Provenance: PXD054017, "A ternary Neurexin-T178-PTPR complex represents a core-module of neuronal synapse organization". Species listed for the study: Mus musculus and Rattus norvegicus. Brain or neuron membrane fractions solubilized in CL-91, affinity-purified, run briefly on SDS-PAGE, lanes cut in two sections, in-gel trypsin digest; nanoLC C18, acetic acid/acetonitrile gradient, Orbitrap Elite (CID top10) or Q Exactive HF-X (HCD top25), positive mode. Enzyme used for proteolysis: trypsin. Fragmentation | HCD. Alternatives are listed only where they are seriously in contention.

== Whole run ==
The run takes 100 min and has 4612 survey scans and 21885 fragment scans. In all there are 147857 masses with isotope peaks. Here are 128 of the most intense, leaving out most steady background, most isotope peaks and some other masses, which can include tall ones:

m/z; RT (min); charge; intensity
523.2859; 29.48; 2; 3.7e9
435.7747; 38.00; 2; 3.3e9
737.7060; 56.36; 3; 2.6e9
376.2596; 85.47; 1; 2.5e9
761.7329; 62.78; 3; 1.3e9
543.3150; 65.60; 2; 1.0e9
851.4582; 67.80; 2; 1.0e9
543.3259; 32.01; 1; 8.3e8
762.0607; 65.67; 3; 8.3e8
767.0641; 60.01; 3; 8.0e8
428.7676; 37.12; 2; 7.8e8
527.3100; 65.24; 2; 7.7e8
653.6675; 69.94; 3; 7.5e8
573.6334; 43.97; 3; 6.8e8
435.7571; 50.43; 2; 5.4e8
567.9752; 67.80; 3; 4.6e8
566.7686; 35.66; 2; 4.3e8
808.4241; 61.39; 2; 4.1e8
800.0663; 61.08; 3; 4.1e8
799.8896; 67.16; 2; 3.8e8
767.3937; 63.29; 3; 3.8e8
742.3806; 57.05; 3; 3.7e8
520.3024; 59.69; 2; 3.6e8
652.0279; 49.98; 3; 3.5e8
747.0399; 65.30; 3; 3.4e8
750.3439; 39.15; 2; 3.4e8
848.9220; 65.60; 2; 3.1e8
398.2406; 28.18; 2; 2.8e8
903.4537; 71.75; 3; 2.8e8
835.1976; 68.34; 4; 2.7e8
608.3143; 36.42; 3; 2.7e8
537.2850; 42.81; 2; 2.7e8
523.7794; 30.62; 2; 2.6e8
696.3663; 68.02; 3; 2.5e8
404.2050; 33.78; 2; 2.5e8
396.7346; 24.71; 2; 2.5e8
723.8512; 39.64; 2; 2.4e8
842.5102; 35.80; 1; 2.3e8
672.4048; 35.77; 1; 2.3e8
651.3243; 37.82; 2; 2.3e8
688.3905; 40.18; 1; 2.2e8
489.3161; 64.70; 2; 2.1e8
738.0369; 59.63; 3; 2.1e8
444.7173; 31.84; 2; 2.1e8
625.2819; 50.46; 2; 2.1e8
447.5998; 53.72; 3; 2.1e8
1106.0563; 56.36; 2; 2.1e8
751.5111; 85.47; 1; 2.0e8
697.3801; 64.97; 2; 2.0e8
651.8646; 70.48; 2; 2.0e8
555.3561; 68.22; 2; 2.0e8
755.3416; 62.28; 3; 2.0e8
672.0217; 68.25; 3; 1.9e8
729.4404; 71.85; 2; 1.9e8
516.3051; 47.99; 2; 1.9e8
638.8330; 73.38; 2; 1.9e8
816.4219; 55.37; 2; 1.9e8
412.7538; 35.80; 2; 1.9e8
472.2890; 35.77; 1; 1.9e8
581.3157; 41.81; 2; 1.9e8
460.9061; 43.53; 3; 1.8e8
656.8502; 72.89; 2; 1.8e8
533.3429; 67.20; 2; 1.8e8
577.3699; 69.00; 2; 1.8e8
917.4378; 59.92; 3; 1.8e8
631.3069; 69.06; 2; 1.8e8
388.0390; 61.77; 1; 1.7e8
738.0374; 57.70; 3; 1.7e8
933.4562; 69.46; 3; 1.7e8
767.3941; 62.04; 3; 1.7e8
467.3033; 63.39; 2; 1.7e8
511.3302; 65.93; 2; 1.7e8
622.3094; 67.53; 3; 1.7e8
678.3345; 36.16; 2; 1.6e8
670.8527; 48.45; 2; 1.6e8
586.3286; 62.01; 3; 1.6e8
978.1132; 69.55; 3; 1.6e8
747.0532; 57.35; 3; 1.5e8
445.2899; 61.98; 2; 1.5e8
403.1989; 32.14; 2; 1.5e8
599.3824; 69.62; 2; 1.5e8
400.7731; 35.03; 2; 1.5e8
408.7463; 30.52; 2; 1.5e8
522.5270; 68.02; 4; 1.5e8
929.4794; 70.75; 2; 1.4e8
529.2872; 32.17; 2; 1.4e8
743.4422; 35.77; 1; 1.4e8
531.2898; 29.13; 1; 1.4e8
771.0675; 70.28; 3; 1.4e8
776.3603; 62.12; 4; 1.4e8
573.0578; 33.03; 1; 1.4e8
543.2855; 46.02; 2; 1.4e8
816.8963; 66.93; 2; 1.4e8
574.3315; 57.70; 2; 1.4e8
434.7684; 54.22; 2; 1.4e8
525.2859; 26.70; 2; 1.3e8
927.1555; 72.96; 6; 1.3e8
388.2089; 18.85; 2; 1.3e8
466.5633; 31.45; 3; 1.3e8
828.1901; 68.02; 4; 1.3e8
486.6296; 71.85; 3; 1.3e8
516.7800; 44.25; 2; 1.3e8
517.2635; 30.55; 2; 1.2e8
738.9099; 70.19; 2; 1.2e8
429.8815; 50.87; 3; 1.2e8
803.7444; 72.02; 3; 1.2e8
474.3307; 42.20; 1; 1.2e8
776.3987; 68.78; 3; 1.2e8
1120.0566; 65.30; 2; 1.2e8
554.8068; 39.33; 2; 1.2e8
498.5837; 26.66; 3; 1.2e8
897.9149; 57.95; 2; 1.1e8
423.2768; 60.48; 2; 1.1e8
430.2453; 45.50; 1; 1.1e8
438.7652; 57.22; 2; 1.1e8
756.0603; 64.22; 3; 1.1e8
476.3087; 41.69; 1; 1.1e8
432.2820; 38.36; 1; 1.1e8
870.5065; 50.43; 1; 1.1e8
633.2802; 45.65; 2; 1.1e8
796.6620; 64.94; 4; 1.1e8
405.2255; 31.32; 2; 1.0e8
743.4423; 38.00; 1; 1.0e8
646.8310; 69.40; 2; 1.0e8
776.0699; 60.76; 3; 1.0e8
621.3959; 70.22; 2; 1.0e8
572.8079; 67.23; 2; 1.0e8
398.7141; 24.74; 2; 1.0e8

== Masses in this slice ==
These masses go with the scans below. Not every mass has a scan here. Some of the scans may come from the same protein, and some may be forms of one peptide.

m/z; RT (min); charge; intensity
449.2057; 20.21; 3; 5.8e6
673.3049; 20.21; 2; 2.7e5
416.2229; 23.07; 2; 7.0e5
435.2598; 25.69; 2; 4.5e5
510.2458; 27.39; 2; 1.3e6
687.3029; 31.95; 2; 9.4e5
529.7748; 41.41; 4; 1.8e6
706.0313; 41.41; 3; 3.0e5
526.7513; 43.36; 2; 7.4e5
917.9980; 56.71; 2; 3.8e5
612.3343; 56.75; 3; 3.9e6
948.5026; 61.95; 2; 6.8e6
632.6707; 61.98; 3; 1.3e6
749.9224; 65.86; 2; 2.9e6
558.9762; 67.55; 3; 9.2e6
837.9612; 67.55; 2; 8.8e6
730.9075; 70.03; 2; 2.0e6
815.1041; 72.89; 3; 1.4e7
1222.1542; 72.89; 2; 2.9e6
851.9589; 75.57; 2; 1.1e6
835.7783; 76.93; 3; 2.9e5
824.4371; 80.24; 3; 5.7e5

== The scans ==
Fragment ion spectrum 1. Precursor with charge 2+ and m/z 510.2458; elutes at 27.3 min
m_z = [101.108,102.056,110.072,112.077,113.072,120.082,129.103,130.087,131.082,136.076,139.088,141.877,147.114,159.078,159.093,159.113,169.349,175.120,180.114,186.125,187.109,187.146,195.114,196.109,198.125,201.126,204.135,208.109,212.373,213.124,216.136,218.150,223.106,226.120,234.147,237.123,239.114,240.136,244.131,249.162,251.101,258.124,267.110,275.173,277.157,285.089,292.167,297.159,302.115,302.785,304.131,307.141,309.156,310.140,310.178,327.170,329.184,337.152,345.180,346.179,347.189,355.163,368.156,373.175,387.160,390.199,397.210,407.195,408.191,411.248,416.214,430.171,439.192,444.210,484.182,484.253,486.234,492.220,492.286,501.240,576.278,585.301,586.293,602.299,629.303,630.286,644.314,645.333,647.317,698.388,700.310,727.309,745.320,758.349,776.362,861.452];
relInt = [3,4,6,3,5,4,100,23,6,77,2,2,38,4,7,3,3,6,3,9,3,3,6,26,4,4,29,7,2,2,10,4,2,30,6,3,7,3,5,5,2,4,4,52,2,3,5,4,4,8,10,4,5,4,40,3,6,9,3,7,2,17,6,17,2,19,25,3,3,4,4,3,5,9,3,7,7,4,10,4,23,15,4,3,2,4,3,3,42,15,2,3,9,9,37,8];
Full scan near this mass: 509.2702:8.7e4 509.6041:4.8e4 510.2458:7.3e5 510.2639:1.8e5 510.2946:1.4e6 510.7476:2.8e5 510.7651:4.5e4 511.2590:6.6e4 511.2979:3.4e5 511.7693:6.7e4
Peptide: [Formyl]-SKEAWDAGK
ID confidence: highly likely
Explained peaks: y1-H2O 129.103, y3 275.173, y6 647.317, y1 147.114, y7 776.362, b2-H2O 226.120, y2 204.135, y5 576.278, y1-NH3 130.087, y4 390.199, b3-H2O 355.163, b3 373.175, a2 216.136, b6 745.320, b4 444.210, y2-H2O 186.125, y7-H2O 758.349, imm W 159.093, internal KEA 329.184, b2 244.131, internal WD 302.115, precursor-H2O++ 501.240, imm E 102.056, b5 630.286, a4 416.214, internal AW 258.124, y2-NH3 187.109, a3 345.180, a5 602.299, internal WDAG 430.171, b6-H2O 727.309, imm K 101.108, y6-H2O 629.303

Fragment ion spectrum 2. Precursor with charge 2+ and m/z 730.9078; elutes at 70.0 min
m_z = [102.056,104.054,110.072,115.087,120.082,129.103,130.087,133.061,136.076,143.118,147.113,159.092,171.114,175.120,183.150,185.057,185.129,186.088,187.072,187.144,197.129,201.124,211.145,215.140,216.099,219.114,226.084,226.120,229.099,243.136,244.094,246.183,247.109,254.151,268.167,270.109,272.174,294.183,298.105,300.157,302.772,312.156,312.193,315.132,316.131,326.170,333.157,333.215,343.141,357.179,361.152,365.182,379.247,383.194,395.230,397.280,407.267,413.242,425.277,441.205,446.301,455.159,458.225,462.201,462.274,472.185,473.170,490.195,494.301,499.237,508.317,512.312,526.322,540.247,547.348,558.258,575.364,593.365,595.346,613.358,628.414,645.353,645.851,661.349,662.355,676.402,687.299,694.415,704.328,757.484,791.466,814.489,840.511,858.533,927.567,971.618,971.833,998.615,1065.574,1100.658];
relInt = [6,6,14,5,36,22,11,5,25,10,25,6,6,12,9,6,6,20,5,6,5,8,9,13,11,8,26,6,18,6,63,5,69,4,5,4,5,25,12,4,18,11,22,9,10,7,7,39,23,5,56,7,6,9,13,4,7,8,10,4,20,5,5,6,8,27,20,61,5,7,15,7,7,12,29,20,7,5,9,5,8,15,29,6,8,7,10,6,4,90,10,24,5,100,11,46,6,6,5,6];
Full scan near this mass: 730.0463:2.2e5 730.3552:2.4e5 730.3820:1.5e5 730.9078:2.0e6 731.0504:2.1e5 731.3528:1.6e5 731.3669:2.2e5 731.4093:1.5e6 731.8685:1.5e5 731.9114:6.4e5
Peptide: [Formyl]-FANEITPITISVK
ID confidence: about even
Explained peaks: y8 858.533, y7 757.484, b2 247.109, internal NE 244.094, b4 490.195, b3 361.152, y9 971.618, y3 333.215, imm F 120.082, y5 547.348, b4-H2O 472.185, internal NE-H2O 226.084, y1 147.113, internal ITP-H2O 294.183, b3-H2O 343.141, y1-H2O 129.103, internal ITP 312.193, b4-NH3 473.170, internal AN 186.088, y4 446.301, b2-H2O 229.099, internal IT 215.140, internal NE-CO 216.099, y1-NH3 130.087, b6-NH3 687.299, internal ITPI 425.277, internal ANE 315.132, internal PI-CO 183.150, internal PI 211.145, internal IS 201.124, a2 219.114, internal TPIT 413.242, a3 333.157, internal PITIS 512.312, y10 1100.658, imm E 102.056, internal IT-CO 187.144, a4 462.201, y7++ 379.247, internal EI 243.136, internal NEIT 458.225, internal NEI 357.179, internal IT-H2O 197.129, y2 246.183, b6 704.328

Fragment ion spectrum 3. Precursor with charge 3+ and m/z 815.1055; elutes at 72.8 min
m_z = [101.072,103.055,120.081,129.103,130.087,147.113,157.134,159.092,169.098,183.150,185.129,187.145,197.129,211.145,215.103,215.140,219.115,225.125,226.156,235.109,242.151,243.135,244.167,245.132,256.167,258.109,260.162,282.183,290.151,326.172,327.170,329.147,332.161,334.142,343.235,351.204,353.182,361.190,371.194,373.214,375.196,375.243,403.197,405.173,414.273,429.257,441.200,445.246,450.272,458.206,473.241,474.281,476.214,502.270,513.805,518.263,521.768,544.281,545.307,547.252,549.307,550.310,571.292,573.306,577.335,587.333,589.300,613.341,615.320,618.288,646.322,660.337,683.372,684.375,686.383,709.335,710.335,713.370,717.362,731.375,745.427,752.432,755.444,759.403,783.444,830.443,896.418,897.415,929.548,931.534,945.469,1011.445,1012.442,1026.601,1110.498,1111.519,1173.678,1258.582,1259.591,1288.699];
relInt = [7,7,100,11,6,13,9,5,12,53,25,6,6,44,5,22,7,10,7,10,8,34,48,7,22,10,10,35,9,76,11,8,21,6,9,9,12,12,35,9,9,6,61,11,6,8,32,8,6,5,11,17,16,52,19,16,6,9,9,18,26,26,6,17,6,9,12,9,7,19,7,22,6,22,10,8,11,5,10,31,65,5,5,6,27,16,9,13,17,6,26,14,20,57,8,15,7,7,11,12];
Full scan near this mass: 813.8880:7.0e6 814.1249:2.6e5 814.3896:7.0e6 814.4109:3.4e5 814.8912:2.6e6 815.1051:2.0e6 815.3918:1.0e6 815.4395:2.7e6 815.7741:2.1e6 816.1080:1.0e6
Peptide: IAAFADAAVDPIDFPLAPAYAVPK
ID confidence: almost certain
Explained peaks: imm F 120.081, internal DPI 326.172, y7 745.427, internal APAY 403.197, y10 1026.601, internal PAYAV 502.270, y2 244.167, internal PLA 282.183, internal DPID 441.200, b8 731.375, b10 945.469, b2 185.129, b3 256.167, b7 660.337, internal PAY 332.161, y10++ 513.805, y9 929.548, b9 830.443, y1 147.113, y12 1288.699, b6 589.300, internal AAFA 361.190, internal PIDF 473.241, y1-H2O 129.103, internal ADA 258.109, y7++ 373.214, a2 157.134, y3 343.235, internal AAF 290.151, internal AAV 242.151, internal ADAA 329.147, y11 1173.678, y2-H2O 226.156, internal PLAPA 450.272, internal FAD 334.142, y1-NH3 130.087, b6-H2O 571.292, y5 577.335, y4 414.273, b8-H2O 713.370

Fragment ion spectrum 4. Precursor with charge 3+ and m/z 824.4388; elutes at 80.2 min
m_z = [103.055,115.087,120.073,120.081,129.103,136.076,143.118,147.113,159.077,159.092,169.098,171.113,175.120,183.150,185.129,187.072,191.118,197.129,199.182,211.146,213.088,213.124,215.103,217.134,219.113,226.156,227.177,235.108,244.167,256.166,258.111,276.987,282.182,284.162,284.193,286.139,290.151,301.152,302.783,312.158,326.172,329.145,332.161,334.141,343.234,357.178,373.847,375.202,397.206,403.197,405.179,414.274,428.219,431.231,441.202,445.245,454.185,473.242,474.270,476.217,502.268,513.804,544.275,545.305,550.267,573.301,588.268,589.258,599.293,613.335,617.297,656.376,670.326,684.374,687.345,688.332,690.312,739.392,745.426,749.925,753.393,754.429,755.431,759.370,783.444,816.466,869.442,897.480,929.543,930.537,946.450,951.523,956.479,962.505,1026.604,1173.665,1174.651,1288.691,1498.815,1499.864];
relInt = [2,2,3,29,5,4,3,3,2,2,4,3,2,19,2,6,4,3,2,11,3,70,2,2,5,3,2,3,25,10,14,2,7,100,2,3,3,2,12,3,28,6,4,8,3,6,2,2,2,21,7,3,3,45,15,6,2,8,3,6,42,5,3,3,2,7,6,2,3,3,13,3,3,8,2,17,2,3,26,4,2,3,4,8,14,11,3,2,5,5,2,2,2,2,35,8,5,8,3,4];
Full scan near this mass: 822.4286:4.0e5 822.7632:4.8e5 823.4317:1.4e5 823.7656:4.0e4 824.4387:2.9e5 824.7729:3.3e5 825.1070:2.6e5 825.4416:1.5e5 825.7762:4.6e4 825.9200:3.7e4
Compared with scan 3, the neutral mass is about 28.00 Da heavier. Shared peaks include scan 3's y3, y4, y7, y9, y10, y10++, y11 and y12. Moved by the same mass: that scan's b2 to 213.124, b3 to 284.162, b6 to 617.297, b7 to 688.332, b8 to 759.370.
Peptide: [Formyl]-IAAFADAAVDPIDFPLAPAYAVPK
ID confidence: highly likely
Explained peaks: b3 284.162, b2 213.124, b4 431.231, b5 502.268, y10 1026.604, imm F 120.081, internal DPI 326.172, y7 745.426, y2 244.167, internal APAY 403.197, internal PI-CO 183.150, b7 688.332, internal DPID 441.202, internal ADA 258.111, b6 617.297, internal PI 211.146, y8 816.466, a3 256.166, b8 759.370, y12 1288.691, internal FAD 334.141, y11 1173.665, internal PIDF 473.242, internal PLA 282.182, internal AFAD 405.179, internal AD 187.072, internal ADAA 329.145, internal DAAV 357.178, y10++ 513.804, y1-H2O 129.103, y9 929.543, internal AF 219.113, internal PAY 332.161, imm Y 136.076, internal AP 169.098, y14++ 749.925, internal AF-CO 191.118, a5 474.270, y2-H2O 226.156, internal DP 213.088, internal AVD 286.139, internal AY 235.108, y1 147.113, internal VDP 312.158, internal AV-CO 143.118, y3 343.234, b7-H2O 670.326, internal AAF 290.151, y4 414.274, internal PLAPAY 613.335, internal AV 171.113, internal VP 197.129, internal VD 215.103, a2 185.129, internal AD-CO 159.077

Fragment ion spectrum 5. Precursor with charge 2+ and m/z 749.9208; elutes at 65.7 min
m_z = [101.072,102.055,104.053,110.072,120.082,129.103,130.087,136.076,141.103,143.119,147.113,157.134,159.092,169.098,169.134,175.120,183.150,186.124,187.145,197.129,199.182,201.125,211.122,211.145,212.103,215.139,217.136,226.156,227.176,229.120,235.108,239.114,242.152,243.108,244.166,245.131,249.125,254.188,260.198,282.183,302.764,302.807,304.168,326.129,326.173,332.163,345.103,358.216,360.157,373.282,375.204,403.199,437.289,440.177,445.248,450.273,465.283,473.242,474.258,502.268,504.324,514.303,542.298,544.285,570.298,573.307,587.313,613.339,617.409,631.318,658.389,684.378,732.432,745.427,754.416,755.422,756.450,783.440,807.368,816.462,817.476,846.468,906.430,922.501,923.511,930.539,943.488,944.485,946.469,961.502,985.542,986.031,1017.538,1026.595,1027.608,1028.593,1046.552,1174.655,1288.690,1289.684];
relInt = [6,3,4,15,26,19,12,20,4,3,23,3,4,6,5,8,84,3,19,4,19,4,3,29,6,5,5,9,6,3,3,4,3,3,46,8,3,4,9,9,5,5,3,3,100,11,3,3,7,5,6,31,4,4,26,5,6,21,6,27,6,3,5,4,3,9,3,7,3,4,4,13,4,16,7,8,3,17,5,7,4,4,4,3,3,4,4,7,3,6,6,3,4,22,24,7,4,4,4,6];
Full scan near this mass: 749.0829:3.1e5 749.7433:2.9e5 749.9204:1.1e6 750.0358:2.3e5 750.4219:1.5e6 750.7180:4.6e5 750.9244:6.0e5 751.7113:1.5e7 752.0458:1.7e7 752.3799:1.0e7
Relative to scan 3, this peptide measures about 944.47 Da lighter. The peaks in common include that scan's y1, y2, y7, y10 and y12.
Peptide: PIDFPLAPAYAVPK
ID confidence: almost certain
Explained peaks: b3 326.173, a2 183.150, y2 244.166, internal APAY 403.199, b2 211.145, internal PAYAV 502.268, imm F 120.082, a4 445.248, y1 147.113, y10 1026.595, b4 473.242, imm Y 136.076, y1-H2O 129.103, y7 745.427, y1-NH3 130.087, internal PAY 332.163, internal PLA 282.183, y2-H2O 226.156, internal FP 245.131, internal DFP 360.157, y8 816.462, b7 754.416, internal PLAPAY 613.339, internal AP 169.098, y12 isotope 1289.684, y9++ 465.283, internal FP-CO 217.136, internal VP-CO 169.134, internal PLAPA 450.273, a5 542.298, internal VP 197.129, internal AP-CO 141.103, y12 1288.690, internal ID-CO 201.125, internal ID 229.120, internal FPL 358.216, b5 570.298, internal AY 235.108, b9 isotope 923.511, b9 922.501

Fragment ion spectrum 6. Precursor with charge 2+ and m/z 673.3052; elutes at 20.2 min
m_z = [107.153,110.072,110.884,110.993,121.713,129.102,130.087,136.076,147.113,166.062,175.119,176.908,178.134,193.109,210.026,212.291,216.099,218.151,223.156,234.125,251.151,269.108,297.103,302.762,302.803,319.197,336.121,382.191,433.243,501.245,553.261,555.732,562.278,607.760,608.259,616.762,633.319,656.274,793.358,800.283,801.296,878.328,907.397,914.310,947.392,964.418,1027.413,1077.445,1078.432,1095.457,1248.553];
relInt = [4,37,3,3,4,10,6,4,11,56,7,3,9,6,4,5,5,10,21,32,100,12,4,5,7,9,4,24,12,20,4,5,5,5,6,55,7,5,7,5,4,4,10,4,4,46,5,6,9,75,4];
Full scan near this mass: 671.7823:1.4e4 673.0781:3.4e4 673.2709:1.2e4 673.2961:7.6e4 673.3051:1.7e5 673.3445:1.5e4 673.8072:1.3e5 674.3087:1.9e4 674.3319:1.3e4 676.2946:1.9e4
Peptide: IHMGNC[Carbamidomethyl]AENTAK
ID confidence: almost certain
Explained peaks: b2 251.151, y10 1095.457, y11++ 616.762, y9 964.418, imm H 110.072, b3 382.191, a2 223.156, internal HM 269.108, y4 433.243, y1 147.113, y1-H2O 129.102, y8 907.397, y2 218.151, y10-NH3 1078.432, y3 319.197, y7 793.358, y6 633.319, y11-H2O++ isotope 608.259, y10-H2O 1077.445, y1-NH3 130.087, y11-H2O++ 607.760, internal NT 216.099, b9 1027.413, y5 562.278, b10-H2O++ 555.732, y9-NH3 947.392, b5 553.261

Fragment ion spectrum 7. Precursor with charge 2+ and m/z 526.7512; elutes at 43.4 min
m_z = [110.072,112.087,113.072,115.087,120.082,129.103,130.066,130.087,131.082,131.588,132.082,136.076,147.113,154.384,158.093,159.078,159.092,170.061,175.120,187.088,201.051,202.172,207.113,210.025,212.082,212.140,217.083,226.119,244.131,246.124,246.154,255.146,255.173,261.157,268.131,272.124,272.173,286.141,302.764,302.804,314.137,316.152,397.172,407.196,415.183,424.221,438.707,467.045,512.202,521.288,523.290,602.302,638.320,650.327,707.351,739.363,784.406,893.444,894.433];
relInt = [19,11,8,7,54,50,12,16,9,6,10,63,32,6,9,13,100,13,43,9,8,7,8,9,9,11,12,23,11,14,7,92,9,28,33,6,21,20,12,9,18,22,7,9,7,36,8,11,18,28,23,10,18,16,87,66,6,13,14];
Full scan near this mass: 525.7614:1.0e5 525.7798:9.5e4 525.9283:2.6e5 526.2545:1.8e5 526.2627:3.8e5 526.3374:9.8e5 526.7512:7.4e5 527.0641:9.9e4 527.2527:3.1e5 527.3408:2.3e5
Peptide: [Formyl]-DGLTDVYNK
ID confidence: highly likely
Explained peaks: y6 739.363, imm Y 136.076, y1-H2O 129.103, y3 424.221, y1 147.113, y2 261.157, y4 523.290, internal TDV 316.152, a3 286.141, y5 638.320, b3 314.137, b5-H2O 512.202, y1-NH3 130.087, y2-NH3 244.131, y3-NH3 407.196, b2 201.051, b4-H2O 397.172, b4 415.183

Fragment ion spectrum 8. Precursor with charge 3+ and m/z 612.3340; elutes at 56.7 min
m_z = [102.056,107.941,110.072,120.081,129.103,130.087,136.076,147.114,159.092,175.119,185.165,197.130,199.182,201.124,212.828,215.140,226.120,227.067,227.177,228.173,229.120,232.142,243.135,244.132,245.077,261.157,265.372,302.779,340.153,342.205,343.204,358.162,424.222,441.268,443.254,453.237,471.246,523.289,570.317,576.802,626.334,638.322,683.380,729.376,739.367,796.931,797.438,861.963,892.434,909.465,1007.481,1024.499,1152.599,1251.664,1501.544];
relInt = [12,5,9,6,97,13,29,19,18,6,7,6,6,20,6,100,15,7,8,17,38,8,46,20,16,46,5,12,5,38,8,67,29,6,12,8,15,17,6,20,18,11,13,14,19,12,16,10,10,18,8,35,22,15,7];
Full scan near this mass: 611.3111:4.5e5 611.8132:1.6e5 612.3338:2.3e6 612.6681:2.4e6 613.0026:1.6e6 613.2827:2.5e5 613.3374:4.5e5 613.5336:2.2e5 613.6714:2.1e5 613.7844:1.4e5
Against scan 7, this peptide measures about 782.49 Da heavier. Recurring here: that scan's y1, y2, y3, y4, y5 and y6.
Peptide: LEDLIVKDGLTDVYNK
ID confidence: almost certain
Explained peaks: a2 215.140, y1-H2O 129.103, b3 358.162, b2 243.135, y2 261.157, internal DLI 342.205, internal DL 229.120, y9 1024.499, imm Y 136.076, y3 424.222, y10 1152.599, y10++ 576.802, internal DL-CO 201.124, y2-NH3 244.132, y6 739.367, y1 147.114, y11++ 626.334, y8 909.465, internal VK 228.173, y4 523.289, internal ED 245.077, y14++ isotope 797.438, y11 1251.664, b4 471.246, y1-NH3 130.087, imm E 102.056, a4 443.254, y14++ 796.931, y5 638.322, y8-NH3 892.434, internal LI 227.177, y9-NH3 1007.481, b4-H2O 453.237, internal ED-H2O 227.067, internal LI-CO 199.182, b3-H2O 340.153

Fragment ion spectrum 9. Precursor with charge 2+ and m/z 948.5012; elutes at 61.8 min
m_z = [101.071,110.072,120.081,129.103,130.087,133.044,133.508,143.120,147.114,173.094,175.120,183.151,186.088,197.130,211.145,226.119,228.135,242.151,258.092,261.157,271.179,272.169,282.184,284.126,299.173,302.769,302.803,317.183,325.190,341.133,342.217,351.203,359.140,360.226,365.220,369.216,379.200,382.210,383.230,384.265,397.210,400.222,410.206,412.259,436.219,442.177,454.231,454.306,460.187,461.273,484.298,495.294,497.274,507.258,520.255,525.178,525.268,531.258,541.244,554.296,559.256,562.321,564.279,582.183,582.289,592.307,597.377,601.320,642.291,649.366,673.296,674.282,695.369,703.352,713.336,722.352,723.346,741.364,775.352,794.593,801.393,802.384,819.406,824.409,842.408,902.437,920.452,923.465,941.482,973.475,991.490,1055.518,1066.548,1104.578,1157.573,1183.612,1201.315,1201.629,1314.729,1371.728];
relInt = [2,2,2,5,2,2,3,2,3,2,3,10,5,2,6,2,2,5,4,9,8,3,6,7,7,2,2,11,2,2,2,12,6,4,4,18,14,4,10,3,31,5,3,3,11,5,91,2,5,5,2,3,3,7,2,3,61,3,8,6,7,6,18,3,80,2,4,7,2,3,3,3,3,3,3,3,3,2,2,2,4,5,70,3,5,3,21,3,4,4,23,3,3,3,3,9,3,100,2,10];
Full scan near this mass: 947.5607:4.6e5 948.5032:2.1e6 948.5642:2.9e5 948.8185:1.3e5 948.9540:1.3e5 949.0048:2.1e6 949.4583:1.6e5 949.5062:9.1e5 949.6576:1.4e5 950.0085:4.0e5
Peptide: [Gln->pyro-Glu]-QATLGAGLPIATPC[Carbamidomethyl]TTVNK
ID confidence: almost certain
Explained peaks: y11 1201.629, b5 454.231, b7 582.289, y7 819.406, b6 525.268, b4 397.210, y9 991.490, y8 920.452, a4 369.216, b7-H2O 564.279, b4-H2O 379.200, b5-H2O 436.219, internal PIAT 383.230, internal LP-CO 183.151, y13 1371.728, y2 261.157, y11-H2O 1183.612, internal LGAG 299.173, b3 284.126, b6-H2O 507.258, internal PC[Carbamidomethyl]TTV 559.256, y11++ 601.320, internal LP 211.145, internal PIA 282.184, y5 562.321, a7 554.296, internal TPC[Carbamidomethyl] 359.140, y1-H2O 129.103, internal TPC[Carbamidomethyl]T 460.187, y4 461.273, y7-NH3 802.384, internal LGA 242.151, internal GAG 186.088, y7-H2O 801.393, internal PC[Carbamidomethyl] 258.092, y9-H2O 973.475, y3 360.226, a6 497.274, b8 695.369, internal PC[Carbamidomethyl]TTVN 673.296, y8-H2O 902.437, y6 722.352, y10 1104.578, y1 147.114, y11-H2O++ 592.307, internal AT 173.094, y3-H2O 342.217, y1-NH3 130.087, imm C(cam) 133.044, imm Q 101.071

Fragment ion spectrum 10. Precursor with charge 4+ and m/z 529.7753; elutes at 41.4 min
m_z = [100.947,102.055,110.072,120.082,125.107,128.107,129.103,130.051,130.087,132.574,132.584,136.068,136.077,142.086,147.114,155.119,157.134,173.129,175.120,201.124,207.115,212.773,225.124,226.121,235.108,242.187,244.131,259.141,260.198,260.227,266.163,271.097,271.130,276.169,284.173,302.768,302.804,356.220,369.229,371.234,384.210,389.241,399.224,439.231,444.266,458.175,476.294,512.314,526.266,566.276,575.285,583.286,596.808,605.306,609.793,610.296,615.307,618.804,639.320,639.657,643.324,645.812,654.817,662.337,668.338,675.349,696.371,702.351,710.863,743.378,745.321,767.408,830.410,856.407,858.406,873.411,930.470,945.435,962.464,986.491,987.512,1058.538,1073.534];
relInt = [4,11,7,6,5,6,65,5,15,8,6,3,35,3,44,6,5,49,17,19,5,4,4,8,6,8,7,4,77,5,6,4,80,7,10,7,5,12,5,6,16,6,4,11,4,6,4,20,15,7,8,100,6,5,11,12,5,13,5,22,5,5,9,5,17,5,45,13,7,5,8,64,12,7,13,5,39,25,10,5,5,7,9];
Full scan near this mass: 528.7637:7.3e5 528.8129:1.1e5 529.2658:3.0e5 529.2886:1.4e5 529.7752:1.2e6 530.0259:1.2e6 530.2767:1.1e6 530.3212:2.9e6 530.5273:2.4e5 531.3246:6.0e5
Peptide: LSISREEQDKYAIGSYTR
ID confidence: almost certain
Explained peaks: y5 583.286, y7 767.408, a2 173.129, y6 696.371, y8 930.470, imm Y 136.077, b2 201.124, y17+++ 668.338, y1 175.120, y7++ 384.210, y4 526.266, b12-NH3++ 702.351, y3 439.231, imm E 102.055, internal DK 244.131, y2 276.169, precursor++ 1058.538, b12++ 710.863, internal YA 235.108, internal YA-CO 207.115, y16+++ 639.320, b11++ 675.349, y2-NH3 259.141

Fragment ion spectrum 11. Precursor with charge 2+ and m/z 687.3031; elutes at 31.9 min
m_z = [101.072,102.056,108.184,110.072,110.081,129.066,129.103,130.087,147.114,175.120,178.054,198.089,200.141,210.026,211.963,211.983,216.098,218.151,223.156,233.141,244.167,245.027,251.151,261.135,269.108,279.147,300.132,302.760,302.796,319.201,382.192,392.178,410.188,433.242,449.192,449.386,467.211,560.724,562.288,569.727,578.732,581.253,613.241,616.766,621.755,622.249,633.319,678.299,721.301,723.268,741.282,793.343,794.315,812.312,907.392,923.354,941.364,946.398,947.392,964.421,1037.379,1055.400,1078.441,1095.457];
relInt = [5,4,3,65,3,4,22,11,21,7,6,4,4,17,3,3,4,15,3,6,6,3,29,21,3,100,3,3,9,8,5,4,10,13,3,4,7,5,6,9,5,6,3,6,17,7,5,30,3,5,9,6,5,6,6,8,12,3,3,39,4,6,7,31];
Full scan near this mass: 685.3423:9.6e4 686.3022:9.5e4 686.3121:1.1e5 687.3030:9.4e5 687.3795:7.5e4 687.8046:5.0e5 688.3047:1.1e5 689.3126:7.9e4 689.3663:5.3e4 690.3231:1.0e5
Relative to scan 6, this peptide measures about 28.00 Da heavier. Shared peaks include that scan's y4, y5, y6, y7, y8, y9, y10 and y11++. Shifted by that mass: scan 6's b2 to 279.147, b3 to 410.188, b5 to 581.253, b9 to 1055.400.
Peptide: [Formyl]-IHMGNC[Carbamidomethyl]AENTAK
ID confidence: highly likely
Explained peaks: b2 279.147, imm H 110.072, y9 964.421, y10 1095.457, precursor-H2O++ 678.299, a2 251.151, y1-H2O 129.103, b2-H2O 261.135, y1 147.114, y2 218.151, y4 433.242, b8 941.364, y1-NH3 130.087, b3 410.188, b10-H2O++ 569.727, b6 741.282, b8-H2O 923.354, y3 319.201, y10-NH3 1078.441, b4 467.211, b7 812.312, y11++ 616.766, y7 793.343, b9 1055.400, y5 562.288, b5 581.253, y8 907.392, b10++ 578.732, b7-H2O 794.315, a3 382.192, y6 633.319, b6-H2O 723.268, b3-H2O 392.178, imm E 102.056, b9-H2O 1037.379, internal NT 216.098, y2-H2O 200.141, internal NT-H2O 198.089, y9-NH3 947.392, y9-H2O 946.398, b4-H2O 449.192, internal HM 269.108

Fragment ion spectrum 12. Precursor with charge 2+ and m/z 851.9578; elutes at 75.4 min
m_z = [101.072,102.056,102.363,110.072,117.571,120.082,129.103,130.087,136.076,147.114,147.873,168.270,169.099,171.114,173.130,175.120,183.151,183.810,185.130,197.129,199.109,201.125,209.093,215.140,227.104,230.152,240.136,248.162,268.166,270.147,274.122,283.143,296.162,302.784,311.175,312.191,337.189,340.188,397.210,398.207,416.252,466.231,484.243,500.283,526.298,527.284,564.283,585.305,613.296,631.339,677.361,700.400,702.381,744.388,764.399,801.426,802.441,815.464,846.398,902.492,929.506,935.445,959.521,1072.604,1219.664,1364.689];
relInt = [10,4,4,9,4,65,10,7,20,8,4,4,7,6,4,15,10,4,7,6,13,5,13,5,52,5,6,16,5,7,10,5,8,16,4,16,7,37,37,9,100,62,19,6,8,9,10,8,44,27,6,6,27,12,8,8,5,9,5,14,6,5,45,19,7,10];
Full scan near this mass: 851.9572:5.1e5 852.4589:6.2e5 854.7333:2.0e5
Peptide: [Formyl]-TPIGSFLGSLASQPATK
ID confidence: highly likely
Explained peaks: y4 416.252, imm F 120.082, b5-H2O 466.231, b2 227.104, y10 959.521, b6-H2O 613.296, b4 397.210, b3 340.188, y6 631.339, y7 702.381, y11 1072.604, b5 484.243, y2 248.162, a3 312.191, y9 902.492, a2 199.109, b2-H2O 209.093, b7 744.388, imm Q 101.072, y1-H2O 129.103, internal QPAT 398.207, y8 815.464, y5-NH3 527.284, b8 801.426, y1 147.114, y5-H2O 526.298, internal LA 185.130, y1-NH3 130.087, y12 1219.664, internal PA 169.099, internal PAT 270.147, internal IG 171.114, internal SL 201.125, y2-H2O 230.152, internal PIG 268.166, a1 102.056, internal SL-CO 173.130

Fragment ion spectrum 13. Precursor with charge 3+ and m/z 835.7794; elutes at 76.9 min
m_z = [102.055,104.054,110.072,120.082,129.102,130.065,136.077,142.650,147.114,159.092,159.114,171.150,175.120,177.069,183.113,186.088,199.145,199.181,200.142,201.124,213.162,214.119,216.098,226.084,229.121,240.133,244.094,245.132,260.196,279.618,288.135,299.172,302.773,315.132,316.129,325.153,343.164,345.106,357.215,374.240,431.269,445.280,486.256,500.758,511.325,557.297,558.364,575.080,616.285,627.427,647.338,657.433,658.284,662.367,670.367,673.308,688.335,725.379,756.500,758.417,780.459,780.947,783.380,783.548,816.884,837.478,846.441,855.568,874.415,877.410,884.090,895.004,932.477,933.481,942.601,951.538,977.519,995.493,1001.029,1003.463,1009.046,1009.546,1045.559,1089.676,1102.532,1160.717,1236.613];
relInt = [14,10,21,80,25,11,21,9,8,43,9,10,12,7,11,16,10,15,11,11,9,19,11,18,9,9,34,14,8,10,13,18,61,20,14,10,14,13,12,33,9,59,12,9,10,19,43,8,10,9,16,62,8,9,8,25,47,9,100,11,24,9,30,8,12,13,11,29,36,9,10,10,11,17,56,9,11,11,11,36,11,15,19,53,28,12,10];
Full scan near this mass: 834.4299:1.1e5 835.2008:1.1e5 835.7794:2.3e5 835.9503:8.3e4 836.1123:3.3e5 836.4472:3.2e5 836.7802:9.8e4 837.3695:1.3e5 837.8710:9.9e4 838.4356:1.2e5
Peptide: KEDIAMWEVNEAFSVVVLANIK
ID confidence: almost certain
Explained peaks: y7 756.500, imm F 120.082, y6 657.433, y4 445.280, y9 942.601, y10 1089.676, b6 688.335, imm W 159.092, y5 558.364, b7 874.415, b8 1003.463, internal NE 244.094, y3 374.240, y8 855.568, b9 1102.532, b11++ 673.308, y1-H2O 129.102, internal NEA 315.132, b5 557.297, internal VN 214.119, internal LAN 299.172, internal NE-H2O 226.084, internal AN 186.088, internal EVN 343.164, imm E 102.055, internal WE 316.129, internal WE-CO 288.135, y11 1160.717, b14-H2O++ 816.884, y3-NH3 357.215, b4 486.256, internal NE-CO 216.098, internal DI-CO 201.124, internal VV 199.145, imm M 104.054, internal VV-CO 171.150, internal EVN-H2O 325.153, internal VL 213.162, b2-H2O 240.133, internal DI 229.121, y1 147.114, y2 260.196

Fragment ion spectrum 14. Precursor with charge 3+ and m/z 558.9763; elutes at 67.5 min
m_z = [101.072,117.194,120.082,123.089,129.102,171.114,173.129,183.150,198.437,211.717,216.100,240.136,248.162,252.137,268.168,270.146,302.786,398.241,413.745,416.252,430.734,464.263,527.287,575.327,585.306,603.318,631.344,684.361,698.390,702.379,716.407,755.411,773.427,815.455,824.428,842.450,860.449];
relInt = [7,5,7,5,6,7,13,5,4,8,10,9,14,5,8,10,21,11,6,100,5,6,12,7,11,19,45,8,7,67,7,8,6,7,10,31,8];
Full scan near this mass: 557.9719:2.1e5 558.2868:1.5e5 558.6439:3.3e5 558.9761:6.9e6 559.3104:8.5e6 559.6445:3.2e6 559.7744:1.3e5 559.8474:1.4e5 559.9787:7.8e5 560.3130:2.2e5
Against scan 12, this peptide measures about 27.99 Da lighter. Shared peaks include that scan's y2, y4, y6, y7 and y8. Moved by the same mass: scan 12's b7 to 716.407, b8 to 773.427.
Peptide: TPIGSFLGSLASQPATK
ID confidence: almost certain
Explained peaks: y4 416.252, y7 702.379, y6 631.344, b9-H2O 842.450, b6 603.318, y2 248.162, y5-NH3 527.287, y4-H2O 398.241, b6-H2O 585.306, internal PAT 270.146, internal SQ 216.100, b8-H2O 755.411, y7-H2O 684.361, b9 860.449, internal PIG 268.168, imm F 120.082, imm Q 101.072, b7 716.407, y8 815.455, a2 171.114, b7-H2O 698.390, y1-H2O 129.102, b8 773.427, internal PAT-H2O 252.137

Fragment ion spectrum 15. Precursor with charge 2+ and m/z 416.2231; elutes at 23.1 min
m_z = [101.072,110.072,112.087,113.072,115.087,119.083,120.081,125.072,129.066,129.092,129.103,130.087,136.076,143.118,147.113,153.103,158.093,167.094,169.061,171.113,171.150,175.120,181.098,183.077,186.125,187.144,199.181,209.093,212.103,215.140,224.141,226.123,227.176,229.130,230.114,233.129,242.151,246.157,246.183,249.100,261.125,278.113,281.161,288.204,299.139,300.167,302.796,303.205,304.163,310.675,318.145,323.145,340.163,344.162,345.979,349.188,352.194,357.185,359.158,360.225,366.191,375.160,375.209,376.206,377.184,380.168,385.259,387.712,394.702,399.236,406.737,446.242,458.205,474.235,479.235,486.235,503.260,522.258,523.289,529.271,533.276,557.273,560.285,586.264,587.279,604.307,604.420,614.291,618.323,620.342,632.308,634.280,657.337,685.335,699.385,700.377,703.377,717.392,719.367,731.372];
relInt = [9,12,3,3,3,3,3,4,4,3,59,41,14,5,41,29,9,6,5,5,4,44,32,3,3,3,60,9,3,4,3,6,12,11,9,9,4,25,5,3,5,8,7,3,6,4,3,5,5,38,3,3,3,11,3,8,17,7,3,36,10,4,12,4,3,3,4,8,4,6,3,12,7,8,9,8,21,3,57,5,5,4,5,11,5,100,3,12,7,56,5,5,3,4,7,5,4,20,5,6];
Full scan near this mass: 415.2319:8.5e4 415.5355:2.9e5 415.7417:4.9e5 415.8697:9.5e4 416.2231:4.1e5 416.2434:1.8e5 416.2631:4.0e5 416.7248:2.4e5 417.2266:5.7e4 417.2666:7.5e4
Peptide: GAT[Dehydrated]PYGGVK
ID confidence: highly likely
Explained peaks: y1-H2O 129.103, y5 523.289, y6 620.342, y1-NH3 130.087, y1 147.113, y6++ 310.675, y4 360.225, y7++ 352.194, imm Y 136.076, b7 586.264, internal T[Dehydrated]PY 344.162, a2 101.072, internal PYGGV 474.235, y8++ 387.712, internal YGG 278.113, y2 246.183, y3 303.205, b8 685.335, y7 703.377, b2 129.066, a8 657.337, internal PYG 318.145, b3 212.103, internal YGGV 377.184

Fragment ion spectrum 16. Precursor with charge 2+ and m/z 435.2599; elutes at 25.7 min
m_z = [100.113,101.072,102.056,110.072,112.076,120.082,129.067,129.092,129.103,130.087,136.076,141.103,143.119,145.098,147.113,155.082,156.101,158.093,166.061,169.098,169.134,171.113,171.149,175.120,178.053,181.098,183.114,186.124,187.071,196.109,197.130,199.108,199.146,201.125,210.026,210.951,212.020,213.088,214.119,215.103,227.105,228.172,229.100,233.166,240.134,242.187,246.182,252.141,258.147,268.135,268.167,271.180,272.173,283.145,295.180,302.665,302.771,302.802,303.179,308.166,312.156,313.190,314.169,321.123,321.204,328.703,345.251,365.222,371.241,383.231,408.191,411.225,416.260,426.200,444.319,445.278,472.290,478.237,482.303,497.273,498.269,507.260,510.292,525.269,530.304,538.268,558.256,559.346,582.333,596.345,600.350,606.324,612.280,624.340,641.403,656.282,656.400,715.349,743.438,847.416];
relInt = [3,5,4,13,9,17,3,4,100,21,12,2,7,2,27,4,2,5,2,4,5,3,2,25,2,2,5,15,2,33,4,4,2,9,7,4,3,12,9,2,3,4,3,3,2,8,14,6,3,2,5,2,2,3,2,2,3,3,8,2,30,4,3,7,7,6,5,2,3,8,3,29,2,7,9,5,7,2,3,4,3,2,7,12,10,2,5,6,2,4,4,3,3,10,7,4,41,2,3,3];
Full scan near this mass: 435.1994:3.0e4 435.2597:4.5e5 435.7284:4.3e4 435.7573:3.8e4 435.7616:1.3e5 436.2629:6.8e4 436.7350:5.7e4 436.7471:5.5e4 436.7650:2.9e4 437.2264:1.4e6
Peptide: [Formyl]-GKPDVVVK
ID confidence: highly likely
Explained peaks: y1-H2O 129.103, y6 656.400, b2-H2O 196.109, internal PDV 312.156, internal PDVV 411.225, y1 147.113, y1-NH3 130.087, a2 186.124, y2 246.182, b5 525.269, b6 624.340, y4 444.319, b2 214.119, internal PDVVV 510.292, b4 426.200, y5 559.346, y6++ 328.703, y3 345.251, a5 497.273, y2-H2O 228.172, a6 596.345, b4-H2O 408.191, b6-H2O 606.324, internal DVV 314.169, b5-H2O 507.260

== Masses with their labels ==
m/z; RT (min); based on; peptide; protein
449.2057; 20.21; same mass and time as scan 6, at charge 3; IHMGNC[Carbamidomethyl]AENTAK; Acat1
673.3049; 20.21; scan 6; IHMGNC[Carbamidomethyl]AENTAK; Acat1
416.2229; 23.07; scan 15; GAT[Dehydrated]PYGGVK; Acat1
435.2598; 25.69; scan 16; [Formyl]-GKPDVVVK; Acat1
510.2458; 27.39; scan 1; [Formyl]-SKEAWDAGK; Acat1
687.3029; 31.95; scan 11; [Formyl]-IHMGNC[Carbamidomethyl]AENTAK; Acat1
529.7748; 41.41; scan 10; LSISREEQDKYAIGSYTR; Acat1
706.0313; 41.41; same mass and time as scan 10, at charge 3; LSISREEQDKYAIGSYTR; Acat1
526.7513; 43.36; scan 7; [Formyl]-DGLTDVYNK; Acat1
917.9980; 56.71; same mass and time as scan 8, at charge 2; LEDLIVKDGLTDVYNK; Acat1
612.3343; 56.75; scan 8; LEDLIVKDGLTDVYNK; Acat1
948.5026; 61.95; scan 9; [Gln->pyro-Glu]-QATLGAGLPIATPC[Carbamidomethyl]TTVNK; Acat1
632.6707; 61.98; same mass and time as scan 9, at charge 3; [Gln->pyro-Glu]-QATLGAGLPIATPC[Carbamidomethyl]TTVNK; Acat1
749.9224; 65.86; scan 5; PIDFPLAPAYAVPK; Acat1
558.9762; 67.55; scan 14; TPIGSFLGSLASQPATK; Acat1
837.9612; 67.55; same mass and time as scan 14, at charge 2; TPIGSFLGSLASQPATK; Acat1
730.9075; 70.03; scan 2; [Formyl]-FANEITPITISVK (uncertain); Acat1, if the peptide is right
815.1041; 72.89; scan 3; IAAFADAAVDPIDFPLAPAYAVPK; Acat1
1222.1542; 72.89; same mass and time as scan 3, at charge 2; IAAFADAAVDPIDFPLAPAYAVPK; Acat1
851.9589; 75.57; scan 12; [Formyl]-TPIGSFLGSLASQPATK; Acat1
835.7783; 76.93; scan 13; KEDIAMWEVNEAFSVVVLANIK; Acat1
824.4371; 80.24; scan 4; [Formyl]-IAAFADAAVDPIDFPLAPAYAVPK; Acat1

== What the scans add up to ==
- Scans 1, 3, 4, 5, 6, 7, 8, 9, 10, 11, 12, 13, 14, 15 and 16: 12 peptides of Acetyl-CoA acetyltransferase, mitochondrial (Acat1, P17764, Rattus norvegicus). These scans cover residues 47-63, 103-121, 163-199, 201-227, 241-248, 309-332 and 341-362 of its 424 residues. Scan 2 may belong here too.